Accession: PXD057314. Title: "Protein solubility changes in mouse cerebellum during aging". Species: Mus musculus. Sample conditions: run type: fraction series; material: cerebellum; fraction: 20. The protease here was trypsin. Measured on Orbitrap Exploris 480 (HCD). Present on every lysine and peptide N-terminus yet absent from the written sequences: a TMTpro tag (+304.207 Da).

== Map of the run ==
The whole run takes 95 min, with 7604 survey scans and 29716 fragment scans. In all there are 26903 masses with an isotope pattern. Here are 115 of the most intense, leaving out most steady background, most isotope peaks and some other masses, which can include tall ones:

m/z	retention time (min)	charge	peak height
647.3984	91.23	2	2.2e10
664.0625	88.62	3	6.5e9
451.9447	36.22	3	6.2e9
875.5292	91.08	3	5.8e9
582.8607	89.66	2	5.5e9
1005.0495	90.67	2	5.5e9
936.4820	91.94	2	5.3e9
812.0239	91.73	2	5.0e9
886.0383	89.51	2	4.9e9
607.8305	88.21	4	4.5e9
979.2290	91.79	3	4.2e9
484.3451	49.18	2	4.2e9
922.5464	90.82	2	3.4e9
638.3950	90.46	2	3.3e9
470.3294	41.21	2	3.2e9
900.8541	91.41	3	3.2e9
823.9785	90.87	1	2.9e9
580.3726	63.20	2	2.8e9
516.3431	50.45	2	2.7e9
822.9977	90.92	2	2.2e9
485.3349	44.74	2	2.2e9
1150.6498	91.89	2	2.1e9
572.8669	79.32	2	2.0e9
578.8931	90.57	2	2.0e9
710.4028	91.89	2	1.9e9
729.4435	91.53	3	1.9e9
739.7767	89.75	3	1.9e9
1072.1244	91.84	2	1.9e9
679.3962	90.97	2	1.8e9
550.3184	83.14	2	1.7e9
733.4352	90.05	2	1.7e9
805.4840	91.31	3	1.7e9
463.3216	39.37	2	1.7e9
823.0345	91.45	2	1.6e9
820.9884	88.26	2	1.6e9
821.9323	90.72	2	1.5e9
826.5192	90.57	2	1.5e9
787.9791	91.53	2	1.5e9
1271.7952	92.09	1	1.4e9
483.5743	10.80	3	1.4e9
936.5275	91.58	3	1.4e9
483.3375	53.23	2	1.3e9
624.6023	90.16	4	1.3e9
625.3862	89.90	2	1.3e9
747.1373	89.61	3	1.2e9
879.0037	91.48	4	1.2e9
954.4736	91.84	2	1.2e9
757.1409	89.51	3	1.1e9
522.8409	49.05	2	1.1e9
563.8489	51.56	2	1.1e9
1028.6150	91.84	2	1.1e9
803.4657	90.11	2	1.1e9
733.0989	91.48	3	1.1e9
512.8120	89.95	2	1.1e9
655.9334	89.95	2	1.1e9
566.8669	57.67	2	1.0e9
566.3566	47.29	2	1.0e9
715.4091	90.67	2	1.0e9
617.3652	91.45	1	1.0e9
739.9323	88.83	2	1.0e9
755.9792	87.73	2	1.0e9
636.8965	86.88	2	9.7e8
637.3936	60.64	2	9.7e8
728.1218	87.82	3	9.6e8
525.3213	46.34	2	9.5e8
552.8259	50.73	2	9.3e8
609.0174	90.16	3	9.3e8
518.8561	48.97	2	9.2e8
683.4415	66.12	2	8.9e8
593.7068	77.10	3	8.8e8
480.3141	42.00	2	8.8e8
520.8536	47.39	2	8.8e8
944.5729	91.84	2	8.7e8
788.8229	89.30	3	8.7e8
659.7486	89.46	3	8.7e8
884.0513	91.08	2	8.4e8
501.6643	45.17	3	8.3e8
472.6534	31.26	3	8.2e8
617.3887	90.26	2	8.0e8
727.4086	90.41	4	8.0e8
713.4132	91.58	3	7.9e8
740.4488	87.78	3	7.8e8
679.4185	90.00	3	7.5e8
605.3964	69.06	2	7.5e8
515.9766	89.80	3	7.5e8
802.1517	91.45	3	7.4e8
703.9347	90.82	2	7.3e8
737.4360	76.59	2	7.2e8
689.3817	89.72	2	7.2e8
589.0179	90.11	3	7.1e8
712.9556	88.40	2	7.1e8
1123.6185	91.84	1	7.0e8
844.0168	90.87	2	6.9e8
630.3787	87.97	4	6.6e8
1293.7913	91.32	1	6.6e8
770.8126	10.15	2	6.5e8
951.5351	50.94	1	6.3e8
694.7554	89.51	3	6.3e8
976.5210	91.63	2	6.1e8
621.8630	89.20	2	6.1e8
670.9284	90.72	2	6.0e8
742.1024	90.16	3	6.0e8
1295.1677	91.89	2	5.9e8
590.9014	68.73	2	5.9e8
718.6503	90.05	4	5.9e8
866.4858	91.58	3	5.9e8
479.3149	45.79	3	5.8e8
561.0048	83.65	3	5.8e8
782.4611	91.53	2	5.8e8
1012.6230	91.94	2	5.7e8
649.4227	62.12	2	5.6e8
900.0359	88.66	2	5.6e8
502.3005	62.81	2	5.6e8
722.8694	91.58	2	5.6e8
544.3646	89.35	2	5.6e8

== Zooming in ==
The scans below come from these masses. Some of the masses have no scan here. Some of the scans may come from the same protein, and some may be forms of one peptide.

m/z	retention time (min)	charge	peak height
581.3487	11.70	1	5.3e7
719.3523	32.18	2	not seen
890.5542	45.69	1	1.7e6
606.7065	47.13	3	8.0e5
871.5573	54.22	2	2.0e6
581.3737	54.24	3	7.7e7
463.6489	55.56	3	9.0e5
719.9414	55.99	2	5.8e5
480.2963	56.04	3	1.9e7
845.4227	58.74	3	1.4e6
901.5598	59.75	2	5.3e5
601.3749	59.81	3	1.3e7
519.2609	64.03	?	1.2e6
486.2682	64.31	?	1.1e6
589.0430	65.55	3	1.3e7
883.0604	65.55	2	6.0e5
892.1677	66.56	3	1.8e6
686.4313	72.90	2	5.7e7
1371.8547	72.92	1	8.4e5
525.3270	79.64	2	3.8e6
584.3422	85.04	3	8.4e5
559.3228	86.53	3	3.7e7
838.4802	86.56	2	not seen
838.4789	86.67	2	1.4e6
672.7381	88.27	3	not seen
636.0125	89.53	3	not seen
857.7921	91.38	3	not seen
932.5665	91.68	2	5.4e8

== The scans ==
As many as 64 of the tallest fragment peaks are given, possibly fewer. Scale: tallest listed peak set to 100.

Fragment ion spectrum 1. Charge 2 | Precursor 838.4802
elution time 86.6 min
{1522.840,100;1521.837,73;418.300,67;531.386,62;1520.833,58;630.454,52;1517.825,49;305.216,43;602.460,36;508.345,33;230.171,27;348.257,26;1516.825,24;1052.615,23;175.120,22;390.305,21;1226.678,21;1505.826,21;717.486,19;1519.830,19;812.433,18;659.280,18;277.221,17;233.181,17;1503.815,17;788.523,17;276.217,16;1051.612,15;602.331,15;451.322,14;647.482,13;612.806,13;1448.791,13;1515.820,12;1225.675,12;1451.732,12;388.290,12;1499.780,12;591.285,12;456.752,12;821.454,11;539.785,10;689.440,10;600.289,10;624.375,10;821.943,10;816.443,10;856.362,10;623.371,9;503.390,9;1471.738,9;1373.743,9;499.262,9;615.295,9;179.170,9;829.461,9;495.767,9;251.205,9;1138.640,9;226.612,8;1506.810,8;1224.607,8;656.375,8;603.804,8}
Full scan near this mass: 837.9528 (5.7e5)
Peak assignments:
175.12 → y1 +R
829.46 → parent-18(2+)
305.22 → intact tag
Shortlist:
  FSSPHQSLLSIR | toss-up

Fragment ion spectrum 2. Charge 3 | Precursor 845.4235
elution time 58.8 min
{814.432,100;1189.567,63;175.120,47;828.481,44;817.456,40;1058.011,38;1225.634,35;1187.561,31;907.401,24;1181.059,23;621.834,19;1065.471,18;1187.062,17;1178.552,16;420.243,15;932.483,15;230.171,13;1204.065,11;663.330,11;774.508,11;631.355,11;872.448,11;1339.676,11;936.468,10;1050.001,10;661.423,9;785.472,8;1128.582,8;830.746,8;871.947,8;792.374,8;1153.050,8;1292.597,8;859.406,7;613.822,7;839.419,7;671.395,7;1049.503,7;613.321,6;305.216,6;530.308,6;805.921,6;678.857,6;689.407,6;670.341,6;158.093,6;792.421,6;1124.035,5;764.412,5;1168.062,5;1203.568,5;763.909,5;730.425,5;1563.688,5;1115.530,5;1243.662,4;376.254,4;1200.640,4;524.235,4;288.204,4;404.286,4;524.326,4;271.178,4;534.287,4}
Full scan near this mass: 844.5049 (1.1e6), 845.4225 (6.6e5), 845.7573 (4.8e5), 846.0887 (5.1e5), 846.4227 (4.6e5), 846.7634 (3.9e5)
Peak assignments:
175.12 → y1 +R
288.20 → y2 +I
530.31 → y4 +NQ
631.36 → y5 +T
730.43 → y6 +V
817.46 → y7 +S
932.48 → y8 +D
621.83 → y11(2+) +PGR
678.86 → y12(2+) +N
763.91 → y14(2+) +GL
814.43 → y15(2+) +T
871.95 → y16(2+) +D
936.47 → y17(2+) +E
1058.01 → y19(2+) +NE
420.24 → b1 +D
534.29 → b2 +N
663.33 → b3 +E
792.37 → b4 +E
907.40 → b5 +D
1065.47 → b7 +TG
1178.55 → b8 +L
1292.60 → b9 +N
859.41 → b13(2+)
1124.04 → b18(2+)
158.09 → y1-17
271.18 → y2-17
1128.58 → y10-17
1225.63 → y11-17
613.32 → y11-17(2+)
1339.68 → y12-17
670.34 → y12-17(2+)
805.92 → y15-17(2+)
1049.50 → y19-17(2+)
839.42 → parent-18(3+)
305.22 → intact tag
613.82 → y11-17(2+) M+1
764.41 → y14(2+) M+1
872.45 → y16(2+) M+1
1050.00 → y19-17(2+) M+1
Shortlist:
  DNEEDTGLNPGRDSVTNQIR | near certain

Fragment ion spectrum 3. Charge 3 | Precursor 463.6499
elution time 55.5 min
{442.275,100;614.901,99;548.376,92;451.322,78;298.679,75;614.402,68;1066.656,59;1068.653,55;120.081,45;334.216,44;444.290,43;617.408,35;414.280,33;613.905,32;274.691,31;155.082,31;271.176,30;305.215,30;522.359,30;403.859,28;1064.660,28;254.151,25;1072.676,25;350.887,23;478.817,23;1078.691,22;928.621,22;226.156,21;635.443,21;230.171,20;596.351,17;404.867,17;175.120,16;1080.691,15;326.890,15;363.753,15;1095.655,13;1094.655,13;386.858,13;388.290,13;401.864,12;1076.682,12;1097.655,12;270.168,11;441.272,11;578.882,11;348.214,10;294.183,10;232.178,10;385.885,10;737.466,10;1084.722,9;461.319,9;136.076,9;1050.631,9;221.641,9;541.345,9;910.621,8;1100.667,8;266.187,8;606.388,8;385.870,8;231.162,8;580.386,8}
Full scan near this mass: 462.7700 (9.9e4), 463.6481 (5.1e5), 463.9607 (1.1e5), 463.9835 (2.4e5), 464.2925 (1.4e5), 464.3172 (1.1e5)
Peak assignments:
451.32 → y1 +K
522.36 → y2 +A
635.44 → y3 +L
928.62 → y6 +PPV
461.32 → b1 +R
231.16 → b1(2+)
541.35 → b2-17
271.18 → b2-17(2+)
737.47 → b4-17
305.22 → intact tag
Shortlist:
  RPPVLAK | very likely

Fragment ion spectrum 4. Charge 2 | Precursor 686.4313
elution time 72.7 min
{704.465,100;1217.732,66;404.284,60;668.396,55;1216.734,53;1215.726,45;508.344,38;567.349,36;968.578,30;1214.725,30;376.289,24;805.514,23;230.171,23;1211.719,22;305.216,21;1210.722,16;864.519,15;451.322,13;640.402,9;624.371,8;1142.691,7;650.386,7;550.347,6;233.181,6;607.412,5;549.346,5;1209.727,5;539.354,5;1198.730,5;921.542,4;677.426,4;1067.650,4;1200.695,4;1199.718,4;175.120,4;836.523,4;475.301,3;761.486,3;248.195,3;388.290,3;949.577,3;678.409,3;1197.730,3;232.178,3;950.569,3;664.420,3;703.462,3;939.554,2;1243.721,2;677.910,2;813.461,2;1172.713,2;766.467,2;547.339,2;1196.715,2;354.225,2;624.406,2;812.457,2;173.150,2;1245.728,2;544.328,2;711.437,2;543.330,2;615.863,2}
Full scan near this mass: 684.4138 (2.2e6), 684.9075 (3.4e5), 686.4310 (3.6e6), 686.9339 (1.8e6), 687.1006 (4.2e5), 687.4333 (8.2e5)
Peak assignments:
451.32 → y1 +K
508.34 → y2 +G
607.41 → y3 +V
704.47 → y4 +P
805.51 → y5 +T
968.58 → y6 +Y
404.28 → b1 +V
567.35 → b2 +Y
668.40 → b3 +T
864.52 → b5 +PV
921.54 → b6 +G
950.57 → y6-18
650.39 → b3-18
376.29 → a1
539.35 → a2
640.40 → a3
836.52 → a5
677.43 → parent-18(2+)
305.22 → intact tag
Shortlist:
  VYTPVGK | near certain

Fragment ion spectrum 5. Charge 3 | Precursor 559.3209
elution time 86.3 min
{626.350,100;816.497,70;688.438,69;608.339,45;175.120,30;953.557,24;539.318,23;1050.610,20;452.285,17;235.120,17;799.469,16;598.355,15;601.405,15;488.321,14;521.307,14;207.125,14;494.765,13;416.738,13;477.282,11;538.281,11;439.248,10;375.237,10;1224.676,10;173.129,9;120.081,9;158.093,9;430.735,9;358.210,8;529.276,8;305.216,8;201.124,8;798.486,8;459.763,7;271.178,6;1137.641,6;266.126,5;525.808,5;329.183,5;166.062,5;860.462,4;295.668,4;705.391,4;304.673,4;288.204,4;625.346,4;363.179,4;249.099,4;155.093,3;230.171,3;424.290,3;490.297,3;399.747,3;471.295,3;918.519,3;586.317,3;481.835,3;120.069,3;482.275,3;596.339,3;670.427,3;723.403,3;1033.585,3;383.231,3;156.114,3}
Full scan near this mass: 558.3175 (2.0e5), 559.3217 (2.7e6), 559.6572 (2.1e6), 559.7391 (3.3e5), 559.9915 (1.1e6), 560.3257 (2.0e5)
Peak assignments:
175.12 → y1 +R
288.20 → y2 +I
375.24 → y3 +S
488.32 → y4 +L
601.41 → y5 +L
688.44 → y6 +S
816.50 → y7 +Q
953.56 → y8 +H
477.28 → y8(2+)
1050.61 → y9 +P
525.81 → y9(2+)
1137.64 → y10 +S
1224.68 → y11 +S
452.29 → b1 +F
539.32 → b2 +S
626.35 → b3 +S
723.40 → b4 +P
860.46 → b5 +H
430.74 → b5(2+)
494.77 → b6(2+) +Q
538.28 → b7(2+) +S
158.09 → y1-17
271.18 → y2-17
358.21 → y3-17
471.30 → y4-17
670.43 → y6-18
798.49 → y7-18
799.47 → y7-17
399.75 → y7-18(2+)
1033.59 → y9-17
521.31 → b2-18
608.34 → b3-18
705.39 → b4-18
529.28 → b7-18(2+)
424.29 → a1
598.36 → a3
173.13 → internal SL-28
201.12 → internal SL
207.13 → internal PH-28
235.12 → internal PH
266.13 → internal HQ
329.18 → internal QSL
363.18 → internal PHQ
120.08 → imm(F)
305.22 → intact tag
Shortlist:
  FSSPHQSLLSIR | near certain

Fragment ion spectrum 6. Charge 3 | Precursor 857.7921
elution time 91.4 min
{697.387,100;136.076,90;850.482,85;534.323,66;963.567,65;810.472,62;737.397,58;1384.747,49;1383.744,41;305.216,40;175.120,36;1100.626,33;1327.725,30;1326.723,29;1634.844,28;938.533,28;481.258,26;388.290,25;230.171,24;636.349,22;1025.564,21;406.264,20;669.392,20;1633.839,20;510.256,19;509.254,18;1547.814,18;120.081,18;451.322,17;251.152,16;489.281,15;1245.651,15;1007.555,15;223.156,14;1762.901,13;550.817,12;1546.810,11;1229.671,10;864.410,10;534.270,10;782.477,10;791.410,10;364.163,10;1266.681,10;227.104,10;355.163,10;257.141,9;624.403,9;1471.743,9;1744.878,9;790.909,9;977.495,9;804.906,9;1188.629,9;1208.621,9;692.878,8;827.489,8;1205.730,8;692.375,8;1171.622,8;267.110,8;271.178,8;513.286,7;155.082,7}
Peak assignments:
175.12 → y1 +R
489.28 → y4 +SNL
636.35 → y5 +F
737.40 → y6 +T
850.48 → y7 +L
963.57 → y8 +L
1100.63 → y9 +H
550.82 → y9(2+)
1229.67 → y10 +E
1326.72 → y11 +P
1383.74 → y12 +G
692.38 → y12(2+)
1546.81 → y13 +Y
1633.84 → y14 +S
406.26 → b1 +T
534.32 → b2 +Q
697.39 → b3 +Y
810.47 → b4 +L
938.53 → b5 +Q
1025.56 → b6 +S
1188.63 → b7 +Y
1245.65 → b8 +G
1471.74 → b10 +PE
804.91 → b11(2+) +H
271.18 → y2-17
1744.88 → y15-17
1007.56 → b6-18
669.39 → a3
782.48 → a4
155.08 → internal GP
223.16 → internal HL-28
227.10 → internal PE
251.15 → internal HL
267.11 → internal EH
364.16 → internal PEH
120.08 → imm(F)
136.08 → imm(Y)
305.22 → intact tag
692.88 → y12(2+) M+1
1327.73 → y11 M+1
1384.75 → y12 M+1
1547.81 → y13 M+1
1634.84 → y14 M+1
Shortlist:
  TQYLQSYGPEHLLTFSNLR | near certain

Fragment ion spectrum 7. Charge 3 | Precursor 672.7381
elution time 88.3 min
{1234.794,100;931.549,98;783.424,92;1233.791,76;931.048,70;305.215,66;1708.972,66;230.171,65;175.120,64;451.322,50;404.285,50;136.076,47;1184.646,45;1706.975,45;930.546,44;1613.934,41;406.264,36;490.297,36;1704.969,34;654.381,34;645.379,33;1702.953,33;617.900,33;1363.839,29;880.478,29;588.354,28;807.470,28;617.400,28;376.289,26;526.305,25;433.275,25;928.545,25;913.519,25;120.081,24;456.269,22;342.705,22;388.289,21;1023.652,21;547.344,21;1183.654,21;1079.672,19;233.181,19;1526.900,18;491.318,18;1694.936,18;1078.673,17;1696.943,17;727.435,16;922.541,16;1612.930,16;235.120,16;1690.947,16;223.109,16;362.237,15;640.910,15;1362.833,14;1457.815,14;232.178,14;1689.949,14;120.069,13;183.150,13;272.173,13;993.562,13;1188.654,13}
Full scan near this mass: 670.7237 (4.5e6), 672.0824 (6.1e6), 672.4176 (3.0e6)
Peak assignments:
175.12 → y1 +R
1023.65 → y6
1233.79 → y8 +PI
617.40 → y8(2+)
1362.83 → y9 +E
1612.93 → y11 +SY
404.29 → b1 +V
491.32 → b2 +S
654.38 → b3 +Y
783.42 → b4 +E
880.48 → b5 +P
993.56 → b6 +I
376.29 → a1
136.08 → imm(Y)
305.22 → intact tag
617.90 → y8(2+) M+1
1234.79 → y8 M+1
Shortlist:
  VSYEPITTTLKR | near certain

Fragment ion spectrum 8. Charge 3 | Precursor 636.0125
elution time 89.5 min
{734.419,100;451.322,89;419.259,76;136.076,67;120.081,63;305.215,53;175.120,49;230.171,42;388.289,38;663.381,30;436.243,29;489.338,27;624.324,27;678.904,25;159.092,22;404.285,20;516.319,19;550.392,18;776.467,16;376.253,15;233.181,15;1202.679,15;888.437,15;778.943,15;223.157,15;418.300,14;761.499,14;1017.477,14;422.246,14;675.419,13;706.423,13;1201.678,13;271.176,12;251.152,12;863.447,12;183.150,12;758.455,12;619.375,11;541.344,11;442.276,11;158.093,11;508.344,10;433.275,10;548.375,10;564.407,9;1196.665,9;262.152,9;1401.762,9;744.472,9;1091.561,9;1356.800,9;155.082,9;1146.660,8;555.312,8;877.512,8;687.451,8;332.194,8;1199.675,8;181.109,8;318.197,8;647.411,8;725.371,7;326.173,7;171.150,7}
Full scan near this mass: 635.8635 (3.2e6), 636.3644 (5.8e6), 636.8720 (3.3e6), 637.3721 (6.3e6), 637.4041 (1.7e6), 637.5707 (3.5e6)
Peak assignments:
175.12 → y1 +R
262.15 → y2 +S
624.32 → y5 +PQH
725.37 → y6 +T
888.44 → y7 +Y
1017.48 → y8 +E
376.25 → b1 +A
489.34 → b2 +L
675.42 → b3 +W
776.47 → b4 +T
158.09 → y1-17
758.46 → b4-18
136.08 → imm(Y)
159.09 → imm(W)
305.22 → intact tag
Shortlist:
  ALWTLEYTPQHSR | near certain

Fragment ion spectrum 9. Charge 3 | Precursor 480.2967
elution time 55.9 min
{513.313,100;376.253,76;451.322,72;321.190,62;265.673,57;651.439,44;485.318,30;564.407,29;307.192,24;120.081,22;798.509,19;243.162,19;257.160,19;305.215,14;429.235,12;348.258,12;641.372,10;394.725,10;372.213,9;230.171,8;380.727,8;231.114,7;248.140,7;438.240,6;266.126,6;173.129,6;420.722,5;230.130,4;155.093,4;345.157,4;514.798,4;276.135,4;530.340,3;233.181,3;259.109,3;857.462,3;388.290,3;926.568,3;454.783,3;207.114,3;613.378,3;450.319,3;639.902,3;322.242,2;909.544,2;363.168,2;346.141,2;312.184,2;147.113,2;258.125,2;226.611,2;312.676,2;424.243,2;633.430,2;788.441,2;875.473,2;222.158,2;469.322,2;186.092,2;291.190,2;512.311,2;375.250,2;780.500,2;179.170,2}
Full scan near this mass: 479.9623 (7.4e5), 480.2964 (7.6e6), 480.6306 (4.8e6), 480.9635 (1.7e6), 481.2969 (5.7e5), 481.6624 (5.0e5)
Peak assignments:
451.32 → y1 +K
564.41 → y2 +I
651.44 → y3 +S
798.51 → y4 +F
926.57 → y5 +Q
376.25 → b1 +A
513.31 → b2 +H
257.16 → b2(2+)
641.37 → b3 +Q
321.19 → b3(2+)
788.44 → b4 +F
394.73 → b4(2+)
875.47 → b5 +S
438.24 → b5(2+)
633.43 → y3-18
780.50 → y4-18
909.54 → y5-17
454.78 → y5-18(2+)
312.18 → b3-18(2+)
312.68 → b3-17(2+)
857.46 → b5-18
429.24 → b5-18(2+)
348.26 → a1
485.32 → a2
613.38 → a3
248.14 → internal QF-28
266.13 → internal HQ
276.14 → internal QF
345.16 → internal QFS-18
363.17 → internal QFS
120.08 → imm(F)
305.22 → intact tag
Shortlist:
  AHQFSIK | near certain

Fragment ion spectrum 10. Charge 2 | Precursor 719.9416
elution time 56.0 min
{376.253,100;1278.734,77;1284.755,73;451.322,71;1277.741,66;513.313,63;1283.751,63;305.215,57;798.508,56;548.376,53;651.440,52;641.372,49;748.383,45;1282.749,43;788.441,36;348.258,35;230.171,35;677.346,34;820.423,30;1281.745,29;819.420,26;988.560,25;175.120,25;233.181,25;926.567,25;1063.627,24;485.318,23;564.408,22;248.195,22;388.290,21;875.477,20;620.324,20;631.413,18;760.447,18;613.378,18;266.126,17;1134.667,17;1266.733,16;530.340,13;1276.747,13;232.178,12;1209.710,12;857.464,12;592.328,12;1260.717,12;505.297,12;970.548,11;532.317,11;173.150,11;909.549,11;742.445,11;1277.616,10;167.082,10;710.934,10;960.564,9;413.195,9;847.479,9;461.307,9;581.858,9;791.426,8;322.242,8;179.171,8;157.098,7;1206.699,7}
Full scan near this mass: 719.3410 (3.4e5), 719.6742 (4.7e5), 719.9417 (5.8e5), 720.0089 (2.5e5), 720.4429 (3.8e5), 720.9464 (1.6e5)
Same neutral mass as scan 9, at another charge and at about the same time. Shared peaks include that scan's b3, b4, b5, y1, y2, y3, y4 and y5.
Peak assignments:
451.32 → y1 +K
564.41 → y2 +I
651.44 → y3 +S
798.51 → y4 +F
926.57 → y5 +Q
1063.63 → y6 +H
532.32 → y6(2+)
376.25 → b1 +A
513.31 → b2 +H
641.37 → b3 +Q
788.44 → b4 +F
875.48 → b5 +S
988.56 → b6 +I
909.55 → y5-17
857.46 → b5-18
970.55 → b6-18
348.26 → a1
485.32 → a2
613.38 → a3
760.45 → a4
847.48 → a5
960.56 → a6
710.93 → parent-18(2+)
413.20 → internal HQF
305.22 → intact tag
Shortlist:
  AHQFSIK | near certain

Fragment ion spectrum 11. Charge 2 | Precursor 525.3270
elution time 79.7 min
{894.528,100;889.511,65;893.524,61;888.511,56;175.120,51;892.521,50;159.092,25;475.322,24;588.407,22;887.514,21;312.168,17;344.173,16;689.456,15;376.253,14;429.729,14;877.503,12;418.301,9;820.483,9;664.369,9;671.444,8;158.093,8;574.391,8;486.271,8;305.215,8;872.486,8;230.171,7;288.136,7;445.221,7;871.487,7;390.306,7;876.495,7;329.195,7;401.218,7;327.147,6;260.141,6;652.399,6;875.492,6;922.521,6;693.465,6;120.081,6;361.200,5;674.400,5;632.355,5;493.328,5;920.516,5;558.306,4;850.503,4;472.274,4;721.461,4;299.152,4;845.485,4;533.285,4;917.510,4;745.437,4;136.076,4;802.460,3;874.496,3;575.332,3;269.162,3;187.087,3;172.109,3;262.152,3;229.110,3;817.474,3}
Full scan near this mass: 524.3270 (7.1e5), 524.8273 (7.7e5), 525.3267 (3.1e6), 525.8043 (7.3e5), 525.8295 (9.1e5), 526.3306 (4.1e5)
Peak assignments:
175.12 → y1 +R
329.20 → y3 +PG
533.29 → y5 +GF
632.36 → y6 +V
418.30 → b1 +I
574.39 → b3 +VG
721.46 → b4 +F
158.09 → y1-17
312.17 → y3-17
390.31 → a1
693.47 → a4
120.08 → imm(F)
305.22 → intact tag
Shortlist:
  IVGFPGR | very likely

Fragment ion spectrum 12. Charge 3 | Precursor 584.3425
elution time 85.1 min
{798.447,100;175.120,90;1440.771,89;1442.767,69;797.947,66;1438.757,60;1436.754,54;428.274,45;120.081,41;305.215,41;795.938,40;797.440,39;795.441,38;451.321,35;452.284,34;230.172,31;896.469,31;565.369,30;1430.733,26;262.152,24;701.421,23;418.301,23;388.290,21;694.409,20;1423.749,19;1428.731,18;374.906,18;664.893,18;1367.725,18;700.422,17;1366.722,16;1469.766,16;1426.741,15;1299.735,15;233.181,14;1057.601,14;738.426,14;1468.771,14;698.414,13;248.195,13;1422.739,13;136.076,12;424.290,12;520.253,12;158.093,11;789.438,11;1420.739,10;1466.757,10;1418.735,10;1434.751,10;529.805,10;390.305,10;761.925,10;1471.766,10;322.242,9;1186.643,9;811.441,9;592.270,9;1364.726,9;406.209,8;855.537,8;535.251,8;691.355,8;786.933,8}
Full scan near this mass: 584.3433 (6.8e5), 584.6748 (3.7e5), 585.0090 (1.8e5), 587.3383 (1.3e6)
Peak assignments:
175.12 → y1 +R
855.54 → y4 +KFT
428.27 → y4(2+)
1057.60 → y6 +SD
1186.64 → y7 +E
1299.74 → y8 +I
452.28 → b1 +F
565.37 → b2 +I
694.41 → b3 +E
896.47 → b5 +SD
664.89 → b6(2+) +K
738.43 → b7(2+) +F
158.09 → y1-17
406.21 → y3-17
424.29 → a1
120.08 → imm(F)
305.22 → intact tag
Shortlist:
  FIESDKFTR | near certain

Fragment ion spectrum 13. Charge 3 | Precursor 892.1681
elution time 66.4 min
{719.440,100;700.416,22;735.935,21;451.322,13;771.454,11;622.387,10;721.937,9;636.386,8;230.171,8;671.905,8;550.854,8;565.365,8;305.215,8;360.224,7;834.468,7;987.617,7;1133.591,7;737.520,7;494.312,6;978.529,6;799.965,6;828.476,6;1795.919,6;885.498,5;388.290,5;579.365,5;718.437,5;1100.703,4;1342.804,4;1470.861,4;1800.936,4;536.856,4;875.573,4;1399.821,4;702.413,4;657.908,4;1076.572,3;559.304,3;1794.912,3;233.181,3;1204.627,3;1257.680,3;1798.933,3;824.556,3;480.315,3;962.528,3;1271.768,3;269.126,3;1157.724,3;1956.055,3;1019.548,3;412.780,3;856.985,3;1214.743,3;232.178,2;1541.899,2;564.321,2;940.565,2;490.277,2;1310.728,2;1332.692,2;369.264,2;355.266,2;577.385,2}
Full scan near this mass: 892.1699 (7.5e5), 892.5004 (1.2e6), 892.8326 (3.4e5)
Peak assignments:
451.32 → y1 +K
565.37 → y2 +N
622.39 → y3 +G
719.44 → y4 +P
360.22 → y4(2+)
834.47 → y5 +D
962.53 → y7 +GA
1019.55 → y8 +G
1076.57 → y9 +G
1133.59 → y10 +G
1204.63 → y11 +A
1332.69 → y13 +GA
737.52 → b1 +K
369.26 → b1(2+)
824.56 → b2 +S
412.78 → b2(2+)
987.62 → b3 +Y
494.31 → b3(2+)
1100.70 → b4 +L
550.85 → b4(2+)
1157.72 → b5 +G
579.37 → b5(2+)
1214.74 → b6 +G
1271.77 → b7 +G
636.39 → b7(2+)
1342.80 → b8 +A
671.91 → b8(2+)
1399.82 → b9 +G
700.42 → b9(2+)
1470.86 → b10 +A
735.94 → b10(2+)
1541.90 → b11 +A
771.45 → b11(2+)
799.97 → b12(2+) +G
828.48 → b13(2+) +G
856.99 → b14(2+) +G
885.50 → b15(2+) +G
1956.06 → b17 +AD
978.53 → b17(2+)
702.41 → y4-17
269.13 → internal PGN
305.22 → intact tag
Shortlist:
  KSYLGGGAGAAGGGGADPGNK | near certain

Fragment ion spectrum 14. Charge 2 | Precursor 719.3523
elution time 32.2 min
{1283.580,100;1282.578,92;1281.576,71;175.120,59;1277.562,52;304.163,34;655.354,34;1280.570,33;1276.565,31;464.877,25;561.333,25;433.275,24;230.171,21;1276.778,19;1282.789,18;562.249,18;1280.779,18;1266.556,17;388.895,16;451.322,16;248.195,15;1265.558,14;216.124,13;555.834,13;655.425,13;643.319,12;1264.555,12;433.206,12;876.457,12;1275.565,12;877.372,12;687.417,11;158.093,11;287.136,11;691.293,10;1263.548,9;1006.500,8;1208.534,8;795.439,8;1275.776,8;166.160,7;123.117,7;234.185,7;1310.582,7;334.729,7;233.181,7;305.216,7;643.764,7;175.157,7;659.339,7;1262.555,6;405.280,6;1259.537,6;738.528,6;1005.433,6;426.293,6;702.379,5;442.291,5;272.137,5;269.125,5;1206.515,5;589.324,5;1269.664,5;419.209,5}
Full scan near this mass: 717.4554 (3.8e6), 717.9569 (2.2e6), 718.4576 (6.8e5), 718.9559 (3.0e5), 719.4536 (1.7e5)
Peak assignments:
175.12 → y1 +R
304.16 → y2 +E
433.21 → y3 +E
562.25 → y4 +E
691.29 → y5 +E
877.37 → y6 +W
1005.43 → y7 +Q
433.28 → b1 +Q
561.33 → b2 +Q
876.46 → b4 +WE
158.09 → y1-17
287.14 → y2-17
405.28 → a1
305.22 → intact tag
Shortlist:
  QQWEEEER | near certain

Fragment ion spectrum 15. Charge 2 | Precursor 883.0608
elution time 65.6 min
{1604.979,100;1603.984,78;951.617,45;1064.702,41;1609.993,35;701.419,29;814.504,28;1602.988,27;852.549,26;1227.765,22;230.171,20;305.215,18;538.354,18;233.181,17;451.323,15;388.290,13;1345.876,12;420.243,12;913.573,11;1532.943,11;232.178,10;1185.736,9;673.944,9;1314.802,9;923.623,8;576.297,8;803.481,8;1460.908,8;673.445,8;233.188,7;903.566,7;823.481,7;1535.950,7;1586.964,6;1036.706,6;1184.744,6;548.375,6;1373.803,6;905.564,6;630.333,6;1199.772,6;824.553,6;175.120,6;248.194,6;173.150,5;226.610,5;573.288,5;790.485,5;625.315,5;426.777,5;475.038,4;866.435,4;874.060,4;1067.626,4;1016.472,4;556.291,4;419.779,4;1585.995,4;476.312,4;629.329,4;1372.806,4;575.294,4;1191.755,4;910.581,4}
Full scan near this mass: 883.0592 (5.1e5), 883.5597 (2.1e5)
Peak assignments:
451.32 → y1 +K
538.35 → y2 +S
701.42 → y3 +Y
814.50 → y4 +I
913.57 → y5 +V
1345.88 → y6 +K
673.45 → y6(2+)
420.24 → b1 +D
852.55 → b2 +K
951.62 → b3 +V
1064.70 → b4 +I
1227.77 → b5 +Y
1314.80 → b6 +S
824.55 → a2
923.62 → a3
1036.71 → a4
1199.77 → a5
874.06 → parent-18(2+)
305.22 → intact tag
673.94 → y6(2+) M+1
Shortlist:
  DKVIYSK | near certain

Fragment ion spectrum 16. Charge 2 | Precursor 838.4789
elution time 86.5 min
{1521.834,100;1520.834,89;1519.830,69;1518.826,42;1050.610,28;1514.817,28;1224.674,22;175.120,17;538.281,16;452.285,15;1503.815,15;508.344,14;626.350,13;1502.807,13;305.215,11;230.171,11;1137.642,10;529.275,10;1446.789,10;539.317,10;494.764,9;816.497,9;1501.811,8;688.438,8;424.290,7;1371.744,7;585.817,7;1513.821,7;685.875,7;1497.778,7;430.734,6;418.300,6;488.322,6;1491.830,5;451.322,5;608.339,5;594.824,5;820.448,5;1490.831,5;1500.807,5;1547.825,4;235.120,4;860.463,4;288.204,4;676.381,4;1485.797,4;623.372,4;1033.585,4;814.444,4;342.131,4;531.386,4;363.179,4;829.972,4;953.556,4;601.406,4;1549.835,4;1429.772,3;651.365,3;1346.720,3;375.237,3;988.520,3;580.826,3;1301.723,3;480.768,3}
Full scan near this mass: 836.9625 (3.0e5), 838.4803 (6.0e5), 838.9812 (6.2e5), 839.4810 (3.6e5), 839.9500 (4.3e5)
Same neutral mass as scan 5, in a different charge state and at about the same time. Recurring here: that scan's y4, y5, y6, y7, y8, y9, y10 and y11.
Peak assignments:
175.12 → y1 +R
288.20 → y2 +I
375.24 → y3 +S
488.32 → y4 +L
601.41 → y5 +L
688.44 → y6 +S
816.50 → y7 +Q
953.56 → y8 +H
1050.61 → y9 +P
1137.64 → y10 +S
1224.67 → y11 +S
452.29 → b1 +F
539.32 → b2 +S
626.35 → b3 +S
860.46 → b5 +PH
988.52 → b6 +Q
494.76 → b6(2+)
538.28 → b7(2+) +S
594.82 → b8(2+) +L
1301.72 → b9 +L
651.37 → b9(2+)
1033.59 → y9-17
608.34 → b3-18
529.28 → b7-18(2+)
585.82 → b8-18(2+)
685.88 → b10-18(2+)
424.29 → a1
829.97 → parent-17(2+)
363.18 → internal PHQ
676.38 → internal PHQSLL
305.22 → intact tag
Shortlist:
  FSSPHQSLLSIR | near certain

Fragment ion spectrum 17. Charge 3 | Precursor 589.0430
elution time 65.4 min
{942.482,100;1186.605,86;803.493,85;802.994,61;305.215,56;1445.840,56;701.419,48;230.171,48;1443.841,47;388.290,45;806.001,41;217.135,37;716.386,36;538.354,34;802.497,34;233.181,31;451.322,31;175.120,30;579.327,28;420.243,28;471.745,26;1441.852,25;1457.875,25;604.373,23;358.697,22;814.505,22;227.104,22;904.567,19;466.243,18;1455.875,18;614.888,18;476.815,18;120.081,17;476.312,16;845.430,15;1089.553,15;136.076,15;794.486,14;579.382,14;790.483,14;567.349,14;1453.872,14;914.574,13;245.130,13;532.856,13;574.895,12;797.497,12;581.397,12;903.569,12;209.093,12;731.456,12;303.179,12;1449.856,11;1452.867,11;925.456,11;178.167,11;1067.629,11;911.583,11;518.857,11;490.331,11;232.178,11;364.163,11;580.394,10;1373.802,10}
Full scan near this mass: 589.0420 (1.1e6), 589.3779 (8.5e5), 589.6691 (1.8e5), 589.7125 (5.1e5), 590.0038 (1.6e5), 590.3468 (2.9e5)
The same neutral mass as scan 15, in a different charge state and at about the same time. The peaks in common include scan 15's b1, y1, y2, y3 and y4.
Peak assignments:
451.32 → y1 +K
538.35 → y2 +S
701.42 → y3 +Y
814.51 → y4 +I
420.24 → b1 +D
476.31 → b3(2+) +KV
532.86 → b4(2+) +I
136.08 → imm(Y)
305.22 → intact tag
476.82 → b3(2+) M+1
Shortlist:
  DKVIYSK | very likely

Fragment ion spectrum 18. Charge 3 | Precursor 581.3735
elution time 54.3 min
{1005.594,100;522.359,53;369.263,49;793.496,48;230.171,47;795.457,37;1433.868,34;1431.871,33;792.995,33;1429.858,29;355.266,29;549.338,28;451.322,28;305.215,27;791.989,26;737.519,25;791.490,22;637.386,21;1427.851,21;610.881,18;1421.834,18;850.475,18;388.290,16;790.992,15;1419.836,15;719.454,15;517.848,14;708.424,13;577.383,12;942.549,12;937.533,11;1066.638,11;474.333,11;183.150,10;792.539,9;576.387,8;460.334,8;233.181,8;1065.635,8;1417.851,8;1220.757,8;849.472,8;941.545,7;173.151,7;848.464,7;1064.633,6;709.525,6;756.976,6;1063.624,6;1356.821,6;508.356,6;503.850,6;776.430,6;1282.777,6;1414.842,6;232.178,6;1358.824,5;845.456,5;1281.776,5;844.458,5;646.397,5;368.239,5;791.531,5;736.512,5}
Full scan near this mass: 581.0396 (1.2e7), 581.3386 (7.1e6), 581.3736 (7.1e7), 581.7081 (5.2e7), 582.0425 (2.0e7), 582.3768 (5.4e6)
Peak assignments:
451.32 → y1 +K
522.36 → y2 +A
637.39 → y3 +D
708.42 → y4 +A
795.46 → y5 +S
1005.59 → y7 +PI
737.52 → b1 +K
369.26 → b1(2+)
474.33 → b3(2+) +PI
517.85 → b4(2+) +S
1220.76 → b6 +AD
610.88 → b6(2+)
646.40 → b7(2+) +A
709.53 → a1
305.22 → intact tag
Shortlist:
  KPISADAK | near certain

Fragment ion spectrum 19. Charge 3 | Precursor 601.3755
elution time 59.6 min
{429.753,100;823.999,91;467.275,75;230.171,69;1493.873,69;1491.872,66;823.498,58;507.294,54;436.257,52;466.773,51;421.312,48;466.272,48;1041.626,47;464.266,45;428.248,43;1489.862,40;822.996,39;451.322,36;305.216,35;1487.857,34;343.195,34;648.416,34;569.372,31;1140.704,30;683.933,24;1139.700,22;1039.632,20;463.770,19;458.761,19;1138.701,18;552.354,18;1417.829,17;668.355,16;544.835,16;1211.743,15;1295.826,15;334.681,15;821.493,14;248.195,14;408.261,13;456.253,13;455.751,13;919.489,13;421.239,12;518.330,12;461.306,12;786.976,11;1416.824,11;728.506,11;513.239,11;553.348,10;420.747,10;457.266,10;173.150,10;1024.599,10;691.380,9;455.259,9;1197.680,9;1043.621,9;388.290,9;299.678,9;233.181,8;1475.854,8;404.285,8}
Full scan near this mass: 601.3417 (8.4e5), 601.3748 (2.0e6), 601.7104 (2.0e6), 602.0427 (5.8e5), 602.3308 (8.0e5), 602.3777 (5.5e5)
Peak assignments:
451.32 → y1 +K
1295.83 → y6
648.42 → y6(2+)
683.93 → y7(2+) +A
436.26 → b1 +M
507.29 → b2 +A
691.38 → b4 +PS
919.49 → b6 +VE
408.26 → a1
305.22 → intact tag
Shortlist:
  MAPSVEKK | very likely

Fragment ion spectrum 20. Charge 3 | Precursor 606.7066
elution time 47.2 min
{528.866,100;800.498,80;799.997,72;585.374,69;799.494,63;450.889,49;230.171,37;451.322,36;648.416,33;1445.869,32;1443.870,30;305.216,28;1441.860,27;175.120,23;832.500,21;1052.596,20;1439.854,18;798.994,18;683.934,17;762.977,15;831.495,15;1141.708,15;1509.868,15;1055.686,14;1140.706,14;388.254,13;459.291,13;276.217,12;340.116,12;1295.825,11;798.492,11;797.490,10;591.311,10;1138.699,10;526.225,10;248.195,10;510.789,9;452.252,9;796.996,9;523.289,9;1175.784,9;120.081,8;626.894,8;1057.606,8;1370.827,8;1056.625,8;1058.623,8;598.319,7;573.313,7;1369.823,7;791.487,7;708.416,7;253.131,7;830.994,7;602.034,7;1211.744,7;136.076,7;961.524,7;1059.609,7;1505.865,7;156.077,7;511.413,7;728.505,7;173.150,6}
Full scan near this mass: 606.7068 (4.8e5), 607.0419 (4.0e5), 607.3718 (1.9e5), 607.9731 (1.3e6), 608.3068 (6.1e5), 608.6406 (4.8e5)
Relative to scan 19, the neutral mass is about 15.99 Da heavier. The peaks in common include scan 19's y1, y6, y6(2+) and y7(2+). Shifted by that mass: that scan's b1 to 452.25, b2 to 523.29.
Peak assignments:
451.32 → y1 +K
1295.83 → y6
648.42 → y6(2+)
683.93 → y7(2+) +A
452.25 → b1 +M[+15.9949]
523.29 → b2 +A
459.29 → b2-64
585.37 → parent-64(3+)
305.22 → intact tag
Shortlist:
  M[+15.9949]APSVEKK | very likely

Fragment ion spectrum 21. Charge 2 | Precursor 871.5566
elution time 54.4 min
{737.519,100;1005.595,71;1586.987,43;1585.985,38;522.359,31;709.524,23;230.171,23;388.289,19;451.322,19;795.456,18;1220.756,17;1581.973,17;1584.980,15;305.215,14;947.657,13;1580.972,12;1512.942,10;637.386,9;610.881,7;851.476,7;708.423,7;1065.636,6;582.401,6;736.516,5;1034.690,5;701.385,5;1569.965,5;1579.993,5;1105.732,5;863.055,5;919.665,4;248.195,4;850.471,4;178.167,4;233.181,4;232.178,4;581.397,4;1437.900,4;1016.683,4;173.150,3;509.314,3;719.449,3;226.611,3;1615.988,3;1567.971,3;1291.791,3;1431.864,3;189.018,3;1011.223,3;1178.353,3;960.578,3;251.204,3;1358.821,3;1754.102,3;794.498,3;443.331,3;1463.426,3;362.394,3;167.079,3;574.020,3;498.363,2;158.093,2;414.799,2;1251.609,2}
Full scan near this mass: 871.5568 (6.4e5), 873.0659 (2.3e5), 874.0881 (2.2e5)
Same neutral mass as scan 18, in a different charge state and at about the same time. The peaks in common include scan 18's b6, b6(2+), y1, y2, y3, y4, y5 and y7.
Peak assignments:
451.32 → y1 +K
522.36 → y2 +A
637.39 → y3 +D
708.42 → y4 +A
795.46 → y5 +S
1005.60 → y7 +PI
737.52 → b1 +K
947.66 → b3 +PI
1034.69 → b4 +S
1105.73 → b5 +A
1220.76 → b6 +D
610.88 → b6(2+)
1291.79 → b7 +A
1016.68 → b4-18
709.52 → a1
919.67 → a3
305.22 → intact tag
Shortlist:
  KPISADAK | near certain

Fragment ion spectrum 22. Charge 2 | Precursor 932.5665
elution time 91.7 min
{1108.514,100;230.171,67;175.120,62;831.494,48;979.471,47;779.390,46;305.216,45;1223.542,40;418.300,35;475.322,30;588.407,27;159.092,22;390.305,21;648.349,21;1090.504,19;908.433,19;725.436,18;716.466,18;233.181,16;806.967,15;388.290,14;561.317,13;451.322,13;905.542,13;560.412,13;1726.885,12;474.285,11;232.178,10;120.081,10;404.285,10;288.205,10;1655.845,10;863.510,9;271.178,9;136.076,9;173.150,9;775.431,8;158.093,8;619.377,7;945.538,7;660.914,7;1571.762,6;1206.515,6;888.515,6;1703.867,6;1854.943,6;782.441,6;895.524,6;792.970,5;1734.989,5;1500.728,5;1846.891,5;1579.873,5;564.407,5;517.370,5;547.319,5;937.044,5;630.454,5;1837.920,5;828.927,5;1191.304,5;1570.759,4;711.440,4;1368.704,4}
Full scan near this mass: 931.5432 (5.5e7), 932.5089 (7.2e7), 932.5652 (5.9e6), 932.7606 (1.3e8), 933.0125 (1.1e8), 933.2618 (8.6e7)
Peak assignments:
451.32 → y1 +K
564.41 → y2 +L
547.32 → b2 +QN
775.43 → b4 +LD
945.54 → b6 +GL
305.22 → intact tag
Shortlist:
  QNLDGLLNQLK | very likely

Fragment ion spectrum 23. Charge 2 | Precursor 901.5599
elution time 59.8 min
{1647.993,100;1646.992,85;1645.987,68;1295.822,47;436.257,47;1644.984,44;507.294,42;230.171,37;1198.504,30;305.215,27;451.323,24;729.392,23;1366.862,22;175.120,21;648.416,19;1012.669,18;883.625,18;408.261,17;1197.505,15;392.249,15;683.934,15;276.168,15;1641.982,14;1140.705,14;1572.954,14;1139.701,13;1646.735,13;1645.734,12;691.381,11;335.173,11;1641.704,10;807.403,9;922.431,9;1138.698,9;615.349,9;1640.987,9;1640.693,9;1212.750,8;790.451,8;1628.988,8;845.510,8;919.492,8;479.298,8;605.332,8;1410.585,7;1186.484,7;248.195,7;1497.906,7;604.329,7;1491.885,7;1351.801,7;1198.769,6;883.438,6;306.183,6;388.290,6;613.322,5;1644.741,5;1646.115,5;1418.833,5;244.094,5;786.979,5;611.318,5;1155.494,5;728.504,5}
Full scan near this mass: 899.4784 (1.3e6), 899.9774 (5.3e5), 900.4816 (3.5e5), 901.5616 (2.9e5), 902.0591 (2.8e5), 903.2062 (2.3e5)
The same neutral mass as scan 19, in a different charge state and at about the same time. Shared peaks include that scan's b1, b2, b4, b6, y1, y6, y6(2+) and y7(2+).
Peak assignments:
451.32 → y1 +K
883.63 → y2 +K
1012.67 → y3 +E
1198.77 → y5 +SV
1295.82 → y6 +P
648.42 → y6(2+)
1366.86 → y7 +A
683.93 → y7(2+)
436.26 → b1 +M
507.29 → b2 +A
691.38 → b4 +PS
790.45 → b5 +V
919.49 → b6 +E
1351.80 → b7 +K
408.26 → a1
479.30 → a2
845.51 → internal PSVEK
305.22 → intact tag
Shortlist:
  MAPSVEKK | near certain

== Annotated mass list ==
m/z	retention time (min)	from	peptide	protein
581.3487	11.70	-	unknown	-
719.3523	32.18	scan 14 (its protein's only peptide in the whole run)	QQWEEEER	Ccdc174 (rests on one peptide)
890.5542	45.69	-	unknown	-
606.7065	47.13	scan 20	M[+15.9949]APSVEKK	Dync1h1
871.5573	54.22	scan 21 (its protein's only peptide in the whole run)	KPISADAK	Fhl1 (rests on one peptide)
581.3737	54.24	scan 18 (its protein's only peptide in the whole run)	KPISADAK	Fhl1 (rests on one peptide)
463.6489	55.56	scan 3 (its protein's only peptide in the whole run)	RPPVLAK	Ahdc1 (rests on one peptide)
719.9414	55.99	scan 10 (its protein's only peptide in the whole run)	AHQFSIK	Cdc42bpb (rests on one peptide)
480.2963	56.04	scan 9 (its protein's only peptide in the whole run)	AHQFSIK	Cdc42bpb (rests on one peptide)
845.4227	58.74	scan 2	DNEEDTGLNPGRDSVTNQIR	Ptprz1
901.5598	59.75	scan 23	MAPSVEKK	Dync1h1
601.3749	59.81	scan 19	MAPSVEKK	Dync1h1
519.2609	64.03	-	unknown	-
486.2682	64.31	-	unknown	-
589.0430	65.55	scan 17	DKVIYSK	Snw1
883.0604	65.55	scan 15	DKVIYSK	Snw1
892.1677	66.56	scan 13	KSYLGGGAGAAGGGGADPGNK	Yy1
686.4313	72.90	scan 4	VYTPVGK	Npepps
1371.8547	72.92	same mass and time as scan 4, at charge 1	VYTPVGK	Npepps
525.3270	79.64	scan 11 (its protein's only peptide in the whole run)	IVGFPGR	Extl3 (rests on one peptide)
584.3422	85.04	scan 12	FIESDKFTR	Grk2
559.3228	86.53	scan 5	FSSPHQSLLSIR	Scn2a
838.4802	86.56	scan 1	FSSPHQSLLSIR (uncertain)	Scn2a, if the peptide is right
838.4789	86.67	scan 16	FSSPHQSLLSIR	Scn2a
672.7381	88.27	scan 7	VSYEPITTTLKR	Scn2a (or a close relative)
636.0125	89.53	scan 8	ALWTLEYTPQHSR	Usp31
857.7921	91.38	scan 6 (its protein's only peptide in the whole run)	TQYLQSYGPEHLLTFSNLR	Vps33b (rests on one peptide)
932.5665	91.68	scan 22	QNLDGLLNQLK	Dync1h1

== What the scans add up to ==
- Scans 5, 7 and 16: 2 peptides of Sodium channel protein type 2 subunit alpha (Scn2a, B1AWN6). These scans cover residues 552-563 and 1892-1903 of its 2006 residues. 1 of the peptides could also come from a close relative. Scan 1 may belong here too.
- Scans 19, 20, 22 and 23: 2 peptides of Cytoplasmic dynein 1 heavy chain 1 (Dync1h1, Q9JHU4). These scans cover residues 176-183 and 1359-1369 of its 4644 residues.